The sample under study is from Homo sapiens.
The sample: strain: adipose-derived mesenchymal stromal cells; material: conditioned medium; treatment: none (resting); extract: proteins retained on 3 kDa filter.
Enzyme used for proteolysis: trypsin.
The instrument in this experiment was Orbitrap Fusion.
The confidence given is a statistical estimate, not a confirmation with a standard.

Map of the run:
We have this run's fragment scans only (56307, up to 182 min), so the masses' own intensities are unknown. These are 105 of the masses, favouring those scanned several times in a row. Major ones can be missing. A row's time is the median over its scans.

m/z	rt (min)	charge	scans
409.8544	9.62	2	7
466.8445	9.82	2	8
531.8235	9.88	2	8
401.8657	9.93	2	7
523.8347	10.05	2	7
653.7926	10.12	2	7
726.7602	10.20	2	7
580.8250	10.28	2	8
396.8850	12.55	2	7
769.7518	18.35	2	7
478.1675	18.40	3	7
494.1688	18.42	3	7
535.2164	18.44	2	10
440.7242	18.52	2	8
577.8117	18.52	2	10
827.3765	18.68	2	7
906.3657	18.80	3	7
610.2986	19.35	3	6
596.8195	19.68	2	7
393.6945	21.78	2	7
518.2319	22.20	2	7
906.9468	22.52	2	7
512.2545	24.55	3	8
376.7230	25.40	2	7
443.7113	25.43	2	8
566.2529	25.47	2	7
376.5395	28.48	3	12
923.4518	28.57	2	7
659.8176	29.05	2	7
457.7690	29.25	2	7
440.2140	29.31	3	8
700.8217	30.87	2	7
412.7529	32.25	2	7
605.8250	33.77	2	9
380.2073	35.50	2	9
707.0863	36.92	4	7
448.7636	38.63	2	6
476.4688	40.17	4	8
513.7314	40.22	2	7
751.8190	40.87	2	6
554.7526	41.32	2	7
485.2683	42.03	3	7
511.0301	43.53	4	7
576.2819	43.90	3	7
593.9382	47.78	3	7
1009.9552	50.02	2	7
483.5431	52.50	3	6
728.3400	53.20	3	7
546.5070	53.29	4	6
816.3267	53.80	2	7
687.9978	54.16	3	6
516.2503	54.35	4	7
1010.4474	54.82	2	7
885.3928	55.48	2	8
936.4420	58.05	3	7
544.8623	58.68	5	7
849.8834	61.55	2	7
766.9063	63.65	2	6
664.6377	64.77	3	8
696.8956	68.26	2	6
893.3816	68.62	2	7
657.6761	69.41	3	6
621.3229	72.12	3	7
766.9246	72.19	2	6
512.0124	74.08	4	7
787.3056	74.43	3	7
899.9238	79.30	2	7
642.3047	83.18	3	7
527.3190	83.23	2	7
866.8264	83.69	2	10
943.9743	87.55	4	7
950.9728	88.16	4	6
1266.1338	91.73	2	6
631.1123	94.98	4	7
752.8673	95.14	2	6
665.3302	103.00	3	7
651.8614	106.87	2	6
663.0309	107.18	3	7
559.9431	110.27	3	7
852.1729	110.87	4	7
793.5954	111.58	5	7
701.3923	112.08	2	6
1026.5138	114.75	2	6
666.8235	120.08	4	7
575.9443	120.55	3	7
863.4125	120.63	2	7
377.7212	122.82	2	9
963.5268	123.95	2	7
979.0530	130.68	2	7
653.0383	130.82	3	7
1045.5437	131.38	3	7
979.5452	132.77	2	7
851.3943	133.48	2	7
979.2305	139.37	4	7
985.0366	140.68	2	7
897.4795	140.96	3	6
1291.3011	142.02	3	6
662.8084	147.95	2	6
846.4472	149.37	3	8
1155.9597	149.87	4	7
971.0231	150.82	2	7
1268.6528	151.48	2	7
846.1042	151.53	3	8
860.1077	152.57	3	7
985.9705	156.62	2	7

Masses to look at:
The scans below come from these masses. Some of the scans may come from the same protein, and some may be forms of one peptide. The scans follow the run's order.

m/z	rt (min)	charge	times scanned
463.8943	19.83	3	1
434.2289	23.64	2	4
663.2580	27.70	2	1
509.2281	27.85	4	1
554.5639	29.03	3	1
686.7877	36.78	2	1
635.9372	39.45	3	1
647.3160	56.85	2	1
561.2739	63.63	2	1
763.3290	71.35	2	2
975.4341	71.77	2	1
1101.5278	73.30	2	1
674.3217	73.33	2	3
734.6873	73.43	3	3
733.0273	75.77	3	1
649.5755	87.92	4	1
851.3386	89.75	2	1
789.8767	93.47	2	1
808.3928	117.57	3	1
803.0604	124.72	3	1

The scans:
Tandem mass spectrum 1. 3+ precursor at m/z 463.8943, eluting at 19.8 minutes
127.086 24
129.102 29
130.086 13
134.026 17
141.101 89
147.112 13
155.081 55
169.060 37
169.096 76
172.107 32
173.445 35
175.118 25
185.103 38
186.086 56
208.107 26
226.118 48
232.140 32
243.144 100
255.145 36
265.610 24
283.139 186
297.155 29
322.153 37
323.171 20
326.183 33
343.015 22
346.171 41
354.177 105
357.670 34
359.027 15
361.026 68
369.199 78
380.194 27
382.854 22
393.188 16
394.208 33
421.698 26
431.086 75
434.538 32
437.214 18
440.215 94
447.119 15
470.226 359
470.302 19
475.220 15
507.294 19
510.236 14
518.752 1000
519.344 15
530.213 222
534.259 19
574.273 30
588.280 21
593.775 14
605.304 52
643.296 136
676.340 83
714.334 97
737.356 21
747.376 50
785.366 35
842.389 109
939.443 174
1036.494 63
Peak assignments: {"175.118": "y1", "232.140": "y2", "369.199": "y3", "185.103": "y3(2+)", "530.213": "y4", "265.610": "y4(2+)", "643.296": "y5", "322.153": "y5(2+)", "714.334": "y6", "357.670": "y6(2+)", "785.366": "y7", "393.188": "y7(2+)", "842.389": "y8", "421.698": "y8(2+)", "939.443": "y9", "470.226": "y9(2+)", "1036.494": "y10", "518.752": "y10(2+)", "440.215": "y13(3+)", "169.096": "b2", "226.118": "b3", "354.177": "b4", "605.304": "b7", "676.340": "b8", "747.376": "b9", "510.236": "y10-17(2+)", "574.273": "y11-17(2+)", "208.107": "b3-18", "588.280": "b7-17", "141.101": "a2", "326.183": "a4", "127.086": "int PG-28", "155.081": "int PG", "186.086": "int GQ", "283.139": "int PGQ", "297.155": "int PGAA", "323.171": "int QPP", "380.194": "int PGQP", "394.208": "int PPGAA", "507.294": "int PPGAAL"}
Likeliest peptide: APGQPPGAALC[Carboxymethyl]HGR
P(correct): 99%
Also possible: nothing close
Protein: Integrin beta-like protein 1 (ITGBL1, O95965)

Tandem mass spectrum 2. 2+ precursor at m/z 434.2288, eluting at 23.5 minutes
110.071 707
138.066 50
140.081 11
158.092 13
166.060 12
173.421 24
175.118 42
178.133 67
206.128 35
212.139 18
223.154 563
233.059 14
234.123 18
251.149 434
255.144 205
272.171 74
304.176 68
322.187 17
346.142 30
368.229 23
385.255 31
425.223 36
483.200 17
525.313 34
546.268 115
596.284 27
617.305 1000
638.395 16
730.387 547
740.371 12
Peak assignments: {"175.118": "y1", "272.171": "y2", "385.255": "y3", "546.268": "y4", "617.305": "y5", "730.387": "y6", "251.149": "b2", "322.187": "b3", "483.200": "b4", "596.284": "b5", "158.092": "y1-17", "255.144": "y2-17", "368.229": "y3-17", "304.176": "b3-18", "223.154": "a2", "425.223": "p-18(2+)", "233.059": "int AC[Carboxymethyl]", "346.142": "int LAC[Carboxymethyl]", "110.071": "imm(H)"}
Likeliest peptide: HLAC[Carboxymethyl]LPR
P(correct): 99%
Also possible: nothing close
Protein: Metalloproteinase inhibitor 1 (TIMP1, P01033)

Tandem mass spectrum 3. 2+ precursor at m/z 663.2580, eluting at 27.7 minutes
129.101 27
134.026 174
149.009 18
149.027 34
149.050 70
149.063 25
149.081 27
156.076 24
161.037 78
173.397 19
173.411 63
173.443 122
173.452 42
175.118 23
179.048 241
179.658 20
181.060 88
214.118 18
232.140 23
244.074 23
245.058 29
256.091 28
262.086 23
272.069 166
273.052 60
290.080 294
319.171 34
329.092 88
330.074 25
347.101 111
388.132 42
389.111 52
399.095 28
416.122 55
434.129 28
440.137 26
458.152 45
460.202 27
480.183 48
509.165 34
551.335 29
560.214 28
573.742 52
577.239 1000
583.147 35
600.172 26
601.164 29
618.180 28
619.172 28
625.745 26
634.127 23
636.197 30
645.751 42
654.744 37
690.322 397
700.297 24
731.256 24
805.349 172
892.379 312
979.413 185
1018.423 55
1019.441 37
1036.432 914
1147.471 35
Peak assignments: {"175.118": "y1", "232.140": "y2", "319.171": "y3", "480.183": "y4", "577.239": "y5", "690.322": "y6", "805.349": "y7", "892.379": "y8", "979.413": "y9", "1036.432": "y10", "290.080": "b2", "347.101": "b3", "434.129": "b4", "636.197": "b6", "560.214": "y5-17", "1018.423": "y10-18", "1147.471": "y11-17", "573.742": "y11-18(2+)", "272.069": "b2-18", "273.052": "b2-17", "329.092": "b3-18", "330.074": "b3-17", "416.122": "b4-18", "618.180": "b6-18", "134.026": "a1", "262.086": "a2", "654.744": "p-17(2+)"}
Likeliest peptide: C[Carboxymethyl]QGSSDLPC[Carboxymethyl]SGR
P(correct): 99%
Also possible: nothing close
Protein: Integrin beta-like protein 1 (ITGBL1, O95965)

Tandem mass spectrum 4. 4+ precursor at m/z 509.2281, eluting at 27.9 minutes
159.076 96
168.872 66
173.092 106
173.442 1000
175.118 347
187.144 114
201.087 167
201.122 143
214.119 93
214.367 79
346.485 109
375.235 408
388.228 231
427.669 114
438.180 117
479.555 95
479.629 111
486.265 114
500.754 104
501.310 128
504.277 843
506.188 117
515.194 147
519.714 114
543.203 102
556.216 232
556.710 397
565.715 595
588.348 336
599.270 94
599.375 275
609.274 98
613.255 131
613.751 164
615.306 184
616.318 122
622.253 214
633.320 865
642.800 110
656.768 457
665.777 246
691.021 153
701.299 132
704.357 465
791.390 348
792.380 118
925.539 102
Peak assignments: {"175.118": "y1", "375.235": "y3", "504.277": "y4", "633.320": "y5", "704.357": "y6", "791.390": "y7", "556.216": "b4", "515.194": "b8(2+)", "565.715": "b9(2+)", "622.253": "b10(2+)", "665.777": "b11(2+)", "701.299": "b12(2+)", "486.265": "y4-18", "615.306": "y5-18", "506.188": "b8-18(2+)", "556.710": "b9-18(2+)", "613.255": "b10-18(2+)", "613.751": "b10-17(2+)", "656.768": "b11-18(2+)", "159.076": "int SA", "173.092": "int AE-28", "201.087": "int AE", "201.122": "int LS"}
Likeliest peptide: KC[Carboxymethyl]EHPQSC[Carboxymethyl]TLSAEESIR
P(correct): 99%
Also possible: nothing close
Protein: Integrin beta-like protein 1 (ITGBL1, O95965)

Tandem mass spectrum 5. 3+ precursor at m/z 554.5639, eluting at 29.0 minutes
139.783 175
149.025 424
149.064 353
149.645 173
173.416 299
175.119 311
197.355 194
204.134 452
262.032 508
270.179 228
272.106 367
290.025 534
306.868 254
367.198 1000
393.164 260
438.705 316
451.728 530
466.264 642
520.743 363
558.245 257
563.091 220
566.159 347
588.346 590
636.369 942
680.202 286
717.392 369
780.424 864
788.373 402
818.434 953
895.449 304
Peak assignments: {"204.134": "y2", "367.198": "y3", "466.264": "y4", "636.369": "y6", "780.424": "y8", "895.449": "y9", "566.159": "b4", "680.202": "b5", "272.106": "b2-18", "270.179": "int GLV"}
Likeliest peptide: C[Carboxymethyl]KC[Carboxymethyl]DNSDGSGLVYGK
P(correct): 99%
Also possible: nothing close
Protein: Integrin beta-like protein 1 (ITGBL1, O95965)

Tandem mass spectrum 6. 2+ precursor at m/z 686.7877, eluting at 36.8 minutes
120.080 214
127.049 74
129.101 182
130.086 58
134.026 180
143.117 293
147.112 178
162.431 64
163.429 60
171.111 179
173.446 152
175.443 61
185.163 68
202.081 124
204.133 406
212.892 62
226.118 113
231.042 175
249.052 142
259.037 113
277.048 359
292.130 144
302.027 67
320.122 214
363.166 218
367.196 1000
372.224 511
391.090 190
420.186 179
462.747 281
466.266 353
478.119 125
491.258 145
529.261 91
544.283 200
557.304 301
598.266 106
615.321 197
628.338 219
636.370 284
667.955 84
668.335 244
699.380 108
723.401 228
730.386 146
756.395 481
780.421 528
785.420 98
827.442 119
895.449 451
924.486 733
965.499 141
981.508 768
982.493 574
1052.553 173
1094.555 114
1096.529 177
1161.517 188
Relative to scan 5, the neutral mass is about 289.11 Da lighter. Recurring here: that scan's y2, y3, y4, y6, y8 and y9. Moved by the same mass: scan 5's b4 to 277.048 (b2 here), b5 to 391.090 (b3 here).
Peak assignments: {"147.112": "y1", "204.133": "y2", "367.196": "y3", "466.266": "y4", "636.370": "y6", "723.401": "y7", "780.421": "y8", "895.449": "y9", "1096.529": "y11", "277.048": "b2", "391.090": "b3", "478.119": "b4", "129.101": "y1-18", "130.086": "y1-17", "259.037": "b2-18", "134.026": "a1", "249.052": "a2", "202.081": "int GSG"}
Likeliest peptide: C[Carboxymethyl]DNSDGSGLVYGK
P(correct): 99%
Also possible: nothing close
Protein: Integrin beta-like protein 1 (ITGBL1, O95965)

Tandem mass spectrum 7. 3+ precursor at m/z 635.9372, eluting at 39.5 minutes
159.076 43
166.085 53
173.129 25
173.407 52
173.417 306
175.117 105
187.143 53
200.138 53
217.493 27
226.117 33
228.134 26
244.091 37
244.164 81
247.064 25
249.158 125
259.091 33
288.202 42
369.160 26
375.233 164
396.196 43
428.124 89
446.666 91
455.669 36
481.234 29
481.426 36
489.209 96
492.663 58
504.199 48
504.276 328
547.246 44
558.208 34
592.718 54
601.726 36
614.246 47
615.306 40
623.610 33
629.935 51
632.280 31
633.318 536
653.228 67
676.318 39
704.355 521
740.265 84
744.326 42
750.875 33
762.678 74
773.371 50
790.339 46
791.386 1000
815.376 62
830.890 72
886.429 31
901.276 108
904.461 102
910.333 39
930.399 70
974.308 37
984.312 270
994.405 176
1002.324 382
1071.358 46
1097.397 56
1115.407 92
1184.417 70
Against scan 4, the neutral mass is about 128.09 Da lighter. Shared peaks include scan 4's y1, y3, y4, y5, y6 and y7. Shifted by that mass, divided by the ion's charge: scan 4's b4 to 428.124 (b3 here), b10(2+) to 558.208 (b9(2+) here), b11(2+) to 601.726 (b10(2+) here).
Peak assignments: {"175.117": "y1", "288.202": "y2", "375.233": "y3", "504.276": "y4", "633.318": "y5", "704.355": "y6", "791.386": "y7", "396.196": "y7(2+)", "904.461": "y8", "428.124": "b3", "653.228": "b5", "740.265": "b6", "901.276": "b7", "1002.324": "b8", "1115.407": "b9", "558.208": "b9(2+)", "601.726": "b10(2+)", "615.306": "y5-18", "773.371": "y7-18", "984.312": "b8-18", "492.663": "b8-18(2+)", "1097.397": "b9-18", "1184.417": "b10-18", "592.718": "b10-18(2+)", "629.935": "p-18(3+)", "159.076": "int SA", "226.117": "int PQ", "259.091": "int EE"}
Likeliest peptide: C[Carboxymethyl]EHPQSC[Carboxymethyl]TLSAEESIR
P(correct): 99%
Also possible: nothing close
Protein: Integrin beta-like protein 1 (ITGBL1, O95965)

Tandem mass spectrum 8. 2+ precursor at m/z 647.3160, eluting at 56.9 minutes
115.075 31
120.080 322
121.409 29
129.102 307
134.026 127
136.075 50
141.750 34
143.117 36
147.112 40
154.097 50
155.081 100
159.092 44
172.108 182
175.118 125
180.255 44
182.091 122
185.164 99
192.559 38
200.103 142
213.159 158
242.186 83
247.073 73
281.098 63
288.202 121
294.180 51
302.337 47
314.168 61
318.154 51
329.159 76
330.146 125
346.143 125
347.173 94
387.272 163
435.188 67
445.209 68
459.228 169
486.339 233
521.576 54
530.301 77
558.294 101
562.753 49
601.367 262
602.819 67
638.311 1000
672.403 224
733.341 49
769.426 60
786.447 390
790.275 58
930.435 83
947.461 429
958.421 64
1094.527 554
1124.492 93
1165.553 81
Peak assignments: {"175.118": "y1", "288.202": "y2", "387.272": "y3", "486.339": "y4", "601.367": "y5", "672.403": "y6", "786.447": "y7", "947.461": "y8", "1094.527": "y9", "1165.553": "y10", "200.103": "b2", "347.173": "b3", "769.426": "y7-17", "930.435": "y8-17", "182.091": "b2-18", "329.159": "b3-18", "330.146": "b3-17", "790.275": "b7-18", "172.108": "a2", "638.311": "p-18(2+)", "185.164": "int VI-28", "213.159": "int VI", "314.168": "int DVV", "120.080": "imm(F)"}
Likeliest peptide: QAFC[Carboxymethyl]NADVVIR
P(correct): 99%
Also possible: nothing close
Protein: Metalloproteinase inhibitor 2 (TIMP2, P16035)

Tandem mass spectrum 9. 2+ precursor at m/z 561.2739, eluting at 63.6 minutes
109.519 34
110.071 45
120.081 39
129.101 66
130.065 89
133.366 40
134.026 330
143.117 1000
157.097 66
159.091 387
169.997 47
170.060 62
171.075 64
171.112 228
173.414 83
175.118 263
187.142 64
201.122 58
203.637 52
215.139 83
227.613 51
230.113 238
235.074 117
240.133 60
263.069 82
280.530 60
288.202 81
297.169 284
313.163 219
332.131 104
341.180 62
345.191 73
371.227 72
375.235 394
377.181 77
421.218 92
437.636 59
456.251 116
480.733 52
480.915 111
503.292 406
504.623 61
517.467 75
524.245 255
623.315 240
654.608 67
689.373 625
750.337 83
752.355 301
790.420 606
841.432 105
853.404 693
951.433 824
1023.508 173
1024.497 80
Peak assignments: {"175.118": "y1", "288.202": "y2", "375.235": "y3", "503.292": "y4", "689.373": "y5", "345.191": "y5(2+)", "790.420": "y6", "951.433": "y7", "171.112": "b2", "332.131": "b3", "524.245": "y8-17(2+)", "143.117": "a2", "201.122": "int SL", "235.074": "int C[Carboxymethyl]T-28", "263.069": "int C[Carboxymethyl]T", "159.091": "imm(W)"}
Likeliest peptide: GLC[Carboxymethyl]TWQSLR
P(correct): 99%
Also possible: nothing close
Protein: Metalloproteinase inhibitor 1 (TIMP1, P01033)

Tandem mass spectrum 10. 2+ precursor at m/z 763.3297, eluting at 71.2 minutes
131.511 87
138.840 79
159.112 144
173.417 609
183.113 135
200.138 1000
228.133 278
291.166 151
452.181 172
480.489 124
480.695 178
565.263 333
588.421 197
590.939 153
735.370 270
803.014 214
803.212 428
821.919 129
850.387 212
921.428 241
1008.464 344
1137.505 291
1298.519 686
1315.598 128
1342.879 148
Peak assignments: {"291.166": "y3", "452.181": "y4", "565.263": "y5", "735.370": "y7", "850.387": "y8", "921.428": "y9", "1008.464": "y10", "1137.505": "y11", "1298.519": "y12", "228.133": "b2", "200.138": "a2"}
Likeliest peptide: NLC[Carboxymethyl]ESADGILC[Carboxymethyl]SGK
P(correct): 99%
Also possible: nothing close
Protein: Integrin beta-like protein 1 (ITGBL1, O95965)

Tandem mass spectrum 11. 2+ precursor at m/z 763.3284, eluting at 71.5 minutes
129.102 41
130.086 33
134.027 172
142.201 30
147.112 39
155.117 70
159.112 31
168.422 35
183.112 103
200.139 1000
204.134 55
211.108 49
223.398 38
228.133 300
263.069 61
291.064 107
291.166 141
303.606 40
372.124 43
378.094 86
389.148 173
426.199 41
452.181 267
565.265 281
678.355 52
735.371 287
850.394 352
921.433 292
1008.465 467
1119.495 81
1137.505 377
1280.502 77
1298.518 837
The same precursor as scan 10 and at about the same time. The peaks in common include that scan's y4, y5, y7, y8, y9, y10, y11 and y12.
Peak assignments: {"147.112": "y1", "204.134": "y2", "291.166": "y3", "452.181": "y4", "565.265": "y5", "678.355": "y6", "735.371": "y7", "850.394": "y8", "921.433": "y9", "1008.465": "y10", "1137.505": "y11", "1298.518": "y12", "228.133": "b2", "389.148": "b3", "129.102": "y1-18", "130.086": "y1-17", "1119.495": "y11-18", "1280.502": "y12-18", "211.108": "b2-17", "372.124": "b3-17", "200.139": "a2", "263.069": "int C[Carboxymethyl]E-28", "291.064": "int C[Carboxymethyl]E", "378.094": "int C[Carboxymethyl]ES"}
Likeliest peptide: NLC[Carboxymethyl]ESADGILC[Carboxymethyl]SGK
P(correct): 99%
Also possible: nothing close
Protein: Integrin beta-like protein 1 (ITGBL1, O95965)

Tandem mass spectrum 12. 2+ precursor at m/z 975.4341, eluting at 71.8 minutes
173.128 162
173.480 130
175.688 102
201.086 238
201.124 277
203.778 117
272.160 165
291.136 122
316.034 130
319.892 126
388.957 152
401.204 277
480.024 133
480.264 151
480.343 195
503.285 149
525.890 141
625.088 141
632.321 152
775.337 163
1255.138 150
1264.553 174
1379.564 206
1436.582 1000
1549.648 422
Peak assignments: {"503.285": "y4", "632.321": "y5", "1264.553": "y10", "1379.564": "y11", "1436.582": "y12", "1549.648": "y13", "775.337": "y13(2+)", "201.124": "b2", "272.160": "b3", "401.204": "b4", "173.128": "a2", "201.086": "int AE"}
Likeliest peptide: SLAELGDC[Carboxymethyl]NEDLEQVEK
P(correct): 99%
Also possible: nothing close
Protein: Spondin-1 (SPON1, Q9HCB6)

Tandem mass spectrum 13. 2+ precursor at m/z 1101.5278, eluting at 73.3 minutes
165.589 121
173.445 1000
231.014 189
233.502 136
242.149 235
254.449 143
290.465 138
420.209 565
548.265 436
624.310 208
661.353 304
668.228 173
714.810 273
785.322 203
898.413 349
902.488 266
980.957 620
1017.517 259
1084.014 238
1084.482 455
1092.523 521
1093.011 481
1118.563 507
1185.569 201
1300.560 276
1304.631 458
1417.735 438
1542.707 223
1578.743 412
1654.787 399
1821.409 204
Peak assignments: {"420.209": "y4", "548.265": "y5", "661.353": "y6", "902.488": "y8", "1017.517": "y9", "1118.563": "y10", "1304.631": "y11", "1417.735": "y12", "1578.743": "y13", "980.957": "y17(2+)", "242.149": "b2", "624.310": "b6", "785.322": "b7", "898.413": "b8", "1084.482": "b9", "1300.560": "b11", "714.810": "b12(2+)", "1654.787": "b14", "1092.523": "p-18(2+)", "1093.011": "p-17(2+)"}
Likeliest peptide: LQSGTHC[Carboxymethyl]LWTDQLLQGSEK
P(correct): 99%
Also possible: nothing close
Protein: Metalloproteinase inhibitor 1 (TIMP1, P01033)

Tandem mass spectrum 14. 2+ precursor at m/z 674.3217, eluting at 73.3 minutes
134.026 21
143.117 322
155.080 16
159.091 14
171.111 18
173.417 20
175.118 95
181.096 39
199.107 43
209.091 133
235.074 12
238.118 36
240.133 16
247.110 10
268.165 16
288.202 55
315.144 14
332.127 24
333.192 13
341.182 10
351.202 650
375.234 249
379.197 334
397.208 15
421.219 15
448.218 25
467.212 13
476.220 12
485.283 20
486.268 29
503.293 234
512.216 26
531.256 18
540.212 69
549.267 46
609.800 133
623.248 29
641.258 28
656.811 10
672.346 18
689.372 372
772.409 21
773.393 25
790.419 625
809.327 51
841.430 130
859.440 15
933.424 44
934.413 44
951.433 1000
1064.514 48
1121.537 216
Compared with scan 9, the neutral mass is about 226.10 Da heavier. The peaks in common include scan 9's y1, y2, y3, y4, y5, y6 and y7. Moved by the same mass: scan 9's b2 to 397.208 (b4 here).
Peak assignments: {"175.118": "y1", "288.202": "y2", "375.234": "y3", "503.293": "y4", "689.372": "y5", "790.419": "y6", "951.433": "y7", "476.220": "y7(2+)", "1064.514": "y8", "1121.537": "y9", "609.800": "y10(2+)", "397.208": "b4", "485.283": "y4-18", "486.268": "y4-17", "672.346": "y5-17", "772.409": "y6-18", "773.393": "y6-17", "933.424": "y7-18", "934.413": "y7-17", "467.212": "y7-18(2+)", "209.091": "b2-18", "379.197": "b4-18", "540.212": "b5-18", "641.258": "b6-18", "199.107": "a2", "143.117": "int GL-28", "155.080": "int PG", "171.111": "int GL", "268.165": "int PGL", "315.144": "int WQ", "332.127": "int GLC[Carboxymethyl]", "159.091": "imm(W)"}
Likeliest peptide: EPGLC[Carboxymethyl]TWQSLR
P(correct): 99%
Also possible: nothing close
Protein: Metalloproteinase inhibitor 1 (TIMP1, P01033)

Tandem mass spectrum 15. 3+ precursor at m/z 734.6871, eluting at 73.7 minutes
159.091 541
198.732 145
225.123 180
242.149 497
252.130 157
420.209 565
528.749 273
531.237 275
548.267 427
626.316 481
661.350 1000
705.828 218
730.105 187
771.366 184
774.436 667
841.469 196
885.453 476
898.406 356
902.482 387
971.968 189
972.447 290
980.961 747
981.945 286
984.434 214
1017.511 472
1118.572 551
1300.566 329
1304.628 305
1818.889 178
Same neutral mass as scan 13, in a different charge state and at about the same time. The peaks in common include scan 13's y4, y5, y6, y8, y9, y10, y11 and y17(2+).
Peak assignments: {"420.209": "y4", "548.267": "y5", "661.350": "y6", "774.436": "y7", "902.482": "y8", "1017.511": "y9", "1118.572": "y10", "1304.628": "y11", "980.961": "y17(2+)", "242.149": "b2", "898.406": "b8", "1300.566": "b11", "771.366": "b13(2+)", "531.237": "y5-17", "885.453": "y8-17", "971.968": "y17-18(2+)", "972.447": "y17-17(2+)", "225.123": "b2-17", "159.091": "imm(W)"}
Likeliest peptide: LQSGTHC[Carboxymethyl]LWTDQLLQGSEK
P(correct): 99%
Also possible: nothing close
Protein: Metalloproteinase inhibitor 1 (TIMP1, P01033)

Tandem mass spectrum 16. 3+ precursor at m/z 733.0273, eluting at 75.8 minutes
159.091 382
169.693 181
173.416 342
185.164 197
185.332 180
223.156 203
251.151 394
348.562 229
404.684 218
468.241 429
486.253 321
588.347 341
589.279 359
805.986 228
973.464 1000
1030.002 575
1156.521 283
Peak assignments: {"973.464": "y16(2+)", "1030.002": "y17(2+)", "251.151": "b2", "223.156": "a2", "159.091": "imm(W)"}
Likeliest peptide: HLAC[Carboxymethyl]LPREPGLC[Carboxymethyl]TWQSLR selected as M+1
P(correct): 60%
Also possible: nothing close
Protein: Metalloproteinase inhibitor 1 (TIMP1, P01033), if the peptide is right

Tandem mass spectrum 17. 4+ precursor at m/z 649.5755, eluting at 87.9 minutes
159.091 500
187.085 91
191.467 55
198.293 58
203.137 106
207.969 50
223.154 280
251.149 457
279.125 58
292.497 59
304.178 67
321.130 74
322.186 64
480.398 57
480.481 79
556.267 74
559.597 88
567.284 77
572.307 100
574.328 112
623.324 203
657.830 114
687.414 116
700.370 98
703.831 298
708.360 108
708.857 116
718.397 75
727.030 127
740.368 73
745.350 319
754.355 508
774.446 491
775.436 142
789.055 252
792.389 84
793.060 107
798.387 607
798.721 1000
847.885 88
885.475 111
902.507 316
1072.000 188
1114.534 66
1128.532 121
Peak assignments: {"203.137": "y2", "574.328": "y5", "687.414": "y6", "774.446": "y7", "902.507": "y8", "251.149": "b2", "322.186": "b3", "623.324": "b11(2+)", "703.831": "b12(2+)", "754.355": "b13(2+)", "798.387": "b20(3+)", "885.475": "y8-17", "304.178": "b3-18", "745.350": "b13-18(2+)", "223.154": "a2", "159.091": "imm(W)", "798.721": "b20(3+) M+1"}
Likeliest peptide: HLAC[Carboxymethyl]LPREPGLC[Carboxymethyl]TWQSLRSQIA
P(correct): 90%
Also possible: nothing close
Protein: Metalloproteinase inhibitor 1 (TIMP1, P01033)

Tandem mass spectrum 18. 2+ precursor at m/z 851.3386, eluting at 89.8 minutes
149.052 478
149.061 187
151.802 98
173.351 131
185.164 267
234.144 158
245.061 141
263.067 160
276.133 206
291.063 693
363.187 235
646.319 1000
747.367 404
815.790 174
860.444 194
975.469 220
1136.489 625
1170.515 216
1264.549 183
Peak assignments: {"234.144": "y2", "363.187": "y3", "646.319": "y5", "747.367": "y6", "860.444": "y7", "975.469": "y8", "1136.489": "y9", "1264.549": "y10", "291.063": "b2", "263.067": "a2", "276.133": "int FQ"}
Likeliest peptide: C[Carboxymethyl]EFQC[Carboxymethyl]DITPWESK
P(correct): 99%
Also possible: nothing close
Protein: Integrin beta-like protein 1 (ITGBL1, O95965)

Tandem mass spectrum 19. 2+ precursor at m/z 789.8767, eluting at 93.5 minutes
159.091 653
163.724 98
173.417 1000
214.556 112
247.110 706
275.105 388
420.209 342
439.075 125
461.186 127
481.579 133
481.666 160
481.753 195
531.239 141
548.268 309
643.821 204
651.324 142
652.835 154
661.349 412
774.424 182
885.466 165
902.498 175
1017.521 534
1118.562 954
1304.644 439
Compared with scan 15, the neutral mass is about 623.30 Da lighter. Recurring here: scan 15's y4, y5, y6, y7, y8, y9, y10 and y11. Moved by the same mass: that scan's b8 to 275.105 (b2 here).
Peak assignments: {"420.209": "y4", "548.268": "y5", "661.349": "y6", "774.424": "y7", "902.498": "y8", "1017.521": "y9", "1118.562": "y10", "1304.644": "y11", "652.835": "y11(2+)", "275.105": "b2", "461.186": "b3", "531.239": "y5-17", "885.466": "y8-17", "643.821": "y11-18(2+)", "247.110": "a2", "159.091": "imm(W)"}
Likeliest peptide: C[Carboxymethyl]LWTDQLLQGSEK
P(correct): 99%
Also possible: nothing close
Protein: Metalloproteinase inhibitor 1 (TIMP1, P01033)

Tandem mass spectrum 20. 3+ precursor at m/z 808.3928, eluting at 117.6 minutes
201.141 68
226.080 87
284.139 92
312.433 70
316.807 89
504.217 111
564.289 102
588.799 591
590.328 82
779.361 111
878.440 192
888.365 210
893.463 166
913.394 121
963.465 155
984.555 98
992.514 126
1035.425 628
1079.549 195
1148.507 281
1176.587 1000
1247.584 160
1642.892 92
Peak assignments: {"564.289": "y5", "893.463": "y8", "1079.549": "y9", "1176.587": "y10", "588.799": "y10(2+)", "888.365": "b7", "1035.425": "b8", "1148.507": "b9", "1247.584": "b10", "284.139": "int PW"}
Likeliest peptide: M[Oxidation]HITLC[Carboxymethyl]DFIVPWDTLSTTQK
P(correct): 90%
Also possible: nothing close
Protein: Metalloproteinase inhibitor 2 (TIMP2, P16035)

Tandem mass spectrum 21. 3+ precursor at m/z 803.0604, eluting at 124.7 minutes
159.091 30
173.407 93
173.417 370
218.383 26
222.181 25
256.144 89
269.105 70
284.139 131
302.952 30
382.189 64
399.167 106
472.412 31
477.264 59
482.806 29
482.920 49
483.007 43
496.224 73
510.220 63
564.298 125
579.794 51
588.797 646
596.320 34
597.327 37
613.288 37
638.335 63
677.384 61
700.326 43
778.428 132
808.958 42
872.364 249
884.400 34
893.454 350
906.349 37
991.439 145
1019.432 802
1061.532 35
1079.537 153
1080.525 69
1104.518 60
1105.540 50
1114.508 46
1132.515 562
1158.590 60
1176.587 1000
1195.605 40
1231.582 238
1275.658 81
Relative to scan 20, the neutral mass is about 16.00 Da lighter. Recurring here: that scan's y5, y8, y9, y10 and y10(2+). Shifted by that mass: scan 20's b7 to 872.364, b8 to 1019.432, b9 to 1132.515, b10 to 1231.582.
Peak assignments: {"477.264": "y4", "564.298": "y5", "677.384": "y6", "778.428": "y7", "893.454": "y8", "1079.537": "y9", "1176.587": "y10", "588.797": "y10(2+)", "1275.658": "y11", "638.335": "y11(2+)", "269.105": "b2", "382.189": "b3", "596.320": "b5", "872.364": "b7", "1019.432": "b8", "510.220": "b8(2+)", "1132.515": "b9", "1231.582": "b10", "1061.532": "y9-18", "1158.590": "y10-18", "579.794": "y10-18(2+)", "1114.508": "b9-18", "991.439": "a8", "1104.518": "a9", "256.144": "int PW-28", "284.139": "int PW", "399.167": "int PWD", "700.326": "int PWDTLS", "159.091": "imm(W)"}
Likeliest peptide: MHITLC[Carboxymethyl]DFIVPWDTLSTTQK
P(correct): 99%
Also possible: nothing close
Protein: Metalloproteinase inhibitor 2 (TIMP2, P16035)

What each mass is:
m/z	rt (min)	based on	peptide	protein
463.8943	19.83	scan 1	APGQPPGAALC[Carboxymethyl]HGR	ITGBL1
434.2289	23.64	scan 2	HLAC[Carboxymethyl]LPR	TIMP1
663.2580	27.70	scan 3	C[Carboxymethyl]QGSSDLPC[Carboxymethyl]SGR	ITGBL1
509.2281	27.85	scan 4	KC[Carboxymethyl]EHPQSC[Carboxymethyl]TLSAEESIR	ITGBL1
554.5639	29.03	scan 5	C[Carboxymethyl]KC[Carboxymethyl]DNSDGSGLVYGK	ITGBL1
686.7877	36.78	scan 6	C[Carboxymethyl]DNSDGSGLVYGK	ITGBL1
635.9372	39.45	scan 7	C[Carboxymethyl]EHPQSC[Carboxymethyl]TLSAEESIR	ITGBL1
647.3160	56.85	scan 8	QAFC[Carboxymethyl]NADVVIR	TIMP2
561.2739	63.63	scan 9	GLC[Carboxymethyl]TWQSLR	TIMP1
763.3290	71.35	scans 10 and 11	NLC[Carboxymethyl]ESADGILC[Carboxymethyl]SGK	ITGBL1
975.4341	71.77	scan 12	SLAELGDC[Carboxymethyl]NEDLEQVEK	SPON1
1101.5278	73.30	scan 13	LQSGTHC[Carboxymethyl]LWTDQLLQGSEK	TIMP1
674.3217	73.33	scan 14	EPGLC[Carboxymethyl]TWQSLR	TIMP1
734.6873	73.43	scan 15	LQSGTHC[Carboxymethyl]LWTDQLLQGSEK	TIMP1
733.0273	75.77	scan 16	HLAC[Carboxymethyl]LPREPGLC[Carboxymethyl]TWQSLR selected as M+1 (uncertain)	TIMP1, if the peptide is right
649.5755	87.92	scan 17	HLAC[Carboxymethyl]LPREPGLC[Carboxymethyl]TWQSLRSQIA	TIMP1
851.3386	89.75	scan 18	C[Carboxymethyl]EFQC[Carboxymethyl]DITPWESK	ITGBL1
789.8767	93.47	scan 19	C[Carboxymethyl]LWTDQLLQGSEK	TIMP1
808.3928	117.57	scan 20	M[Oxidation]HITLC[Carboxymethyl]DFIVPWDTLSTTQK	TIMP2
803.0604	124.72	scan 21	MHITLC[Carboxymethyl]DFIVPWDTLSTTQK	TIMP2

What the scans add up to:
- Scans 1, 3, 4, 5, 6, 7, 10, 11 and 18: 8 peptides of Integrin beta-like protein 1 (ITGBL1, O95965). These scans cover residues 53-66, 162-176, 216-228, 309-325, 327-338 and 413-426 of its 494 residues.
- Scans 2, 9, 13, 14, 15, 17 and 19: 6 peptides of Metalloproteinase inhibitor 1 (TIMP1, P01033). These scans cover residues 162-180 and 186-207 of its 207 residues. Scan 16 may belong here too.
- Scans 8, 20 and 21: 2 peptides of Metalloproteinase inhibitor 2 (TIMP2, P16035). These scans cover residues 36-46 and 122-141 of its 220 residues.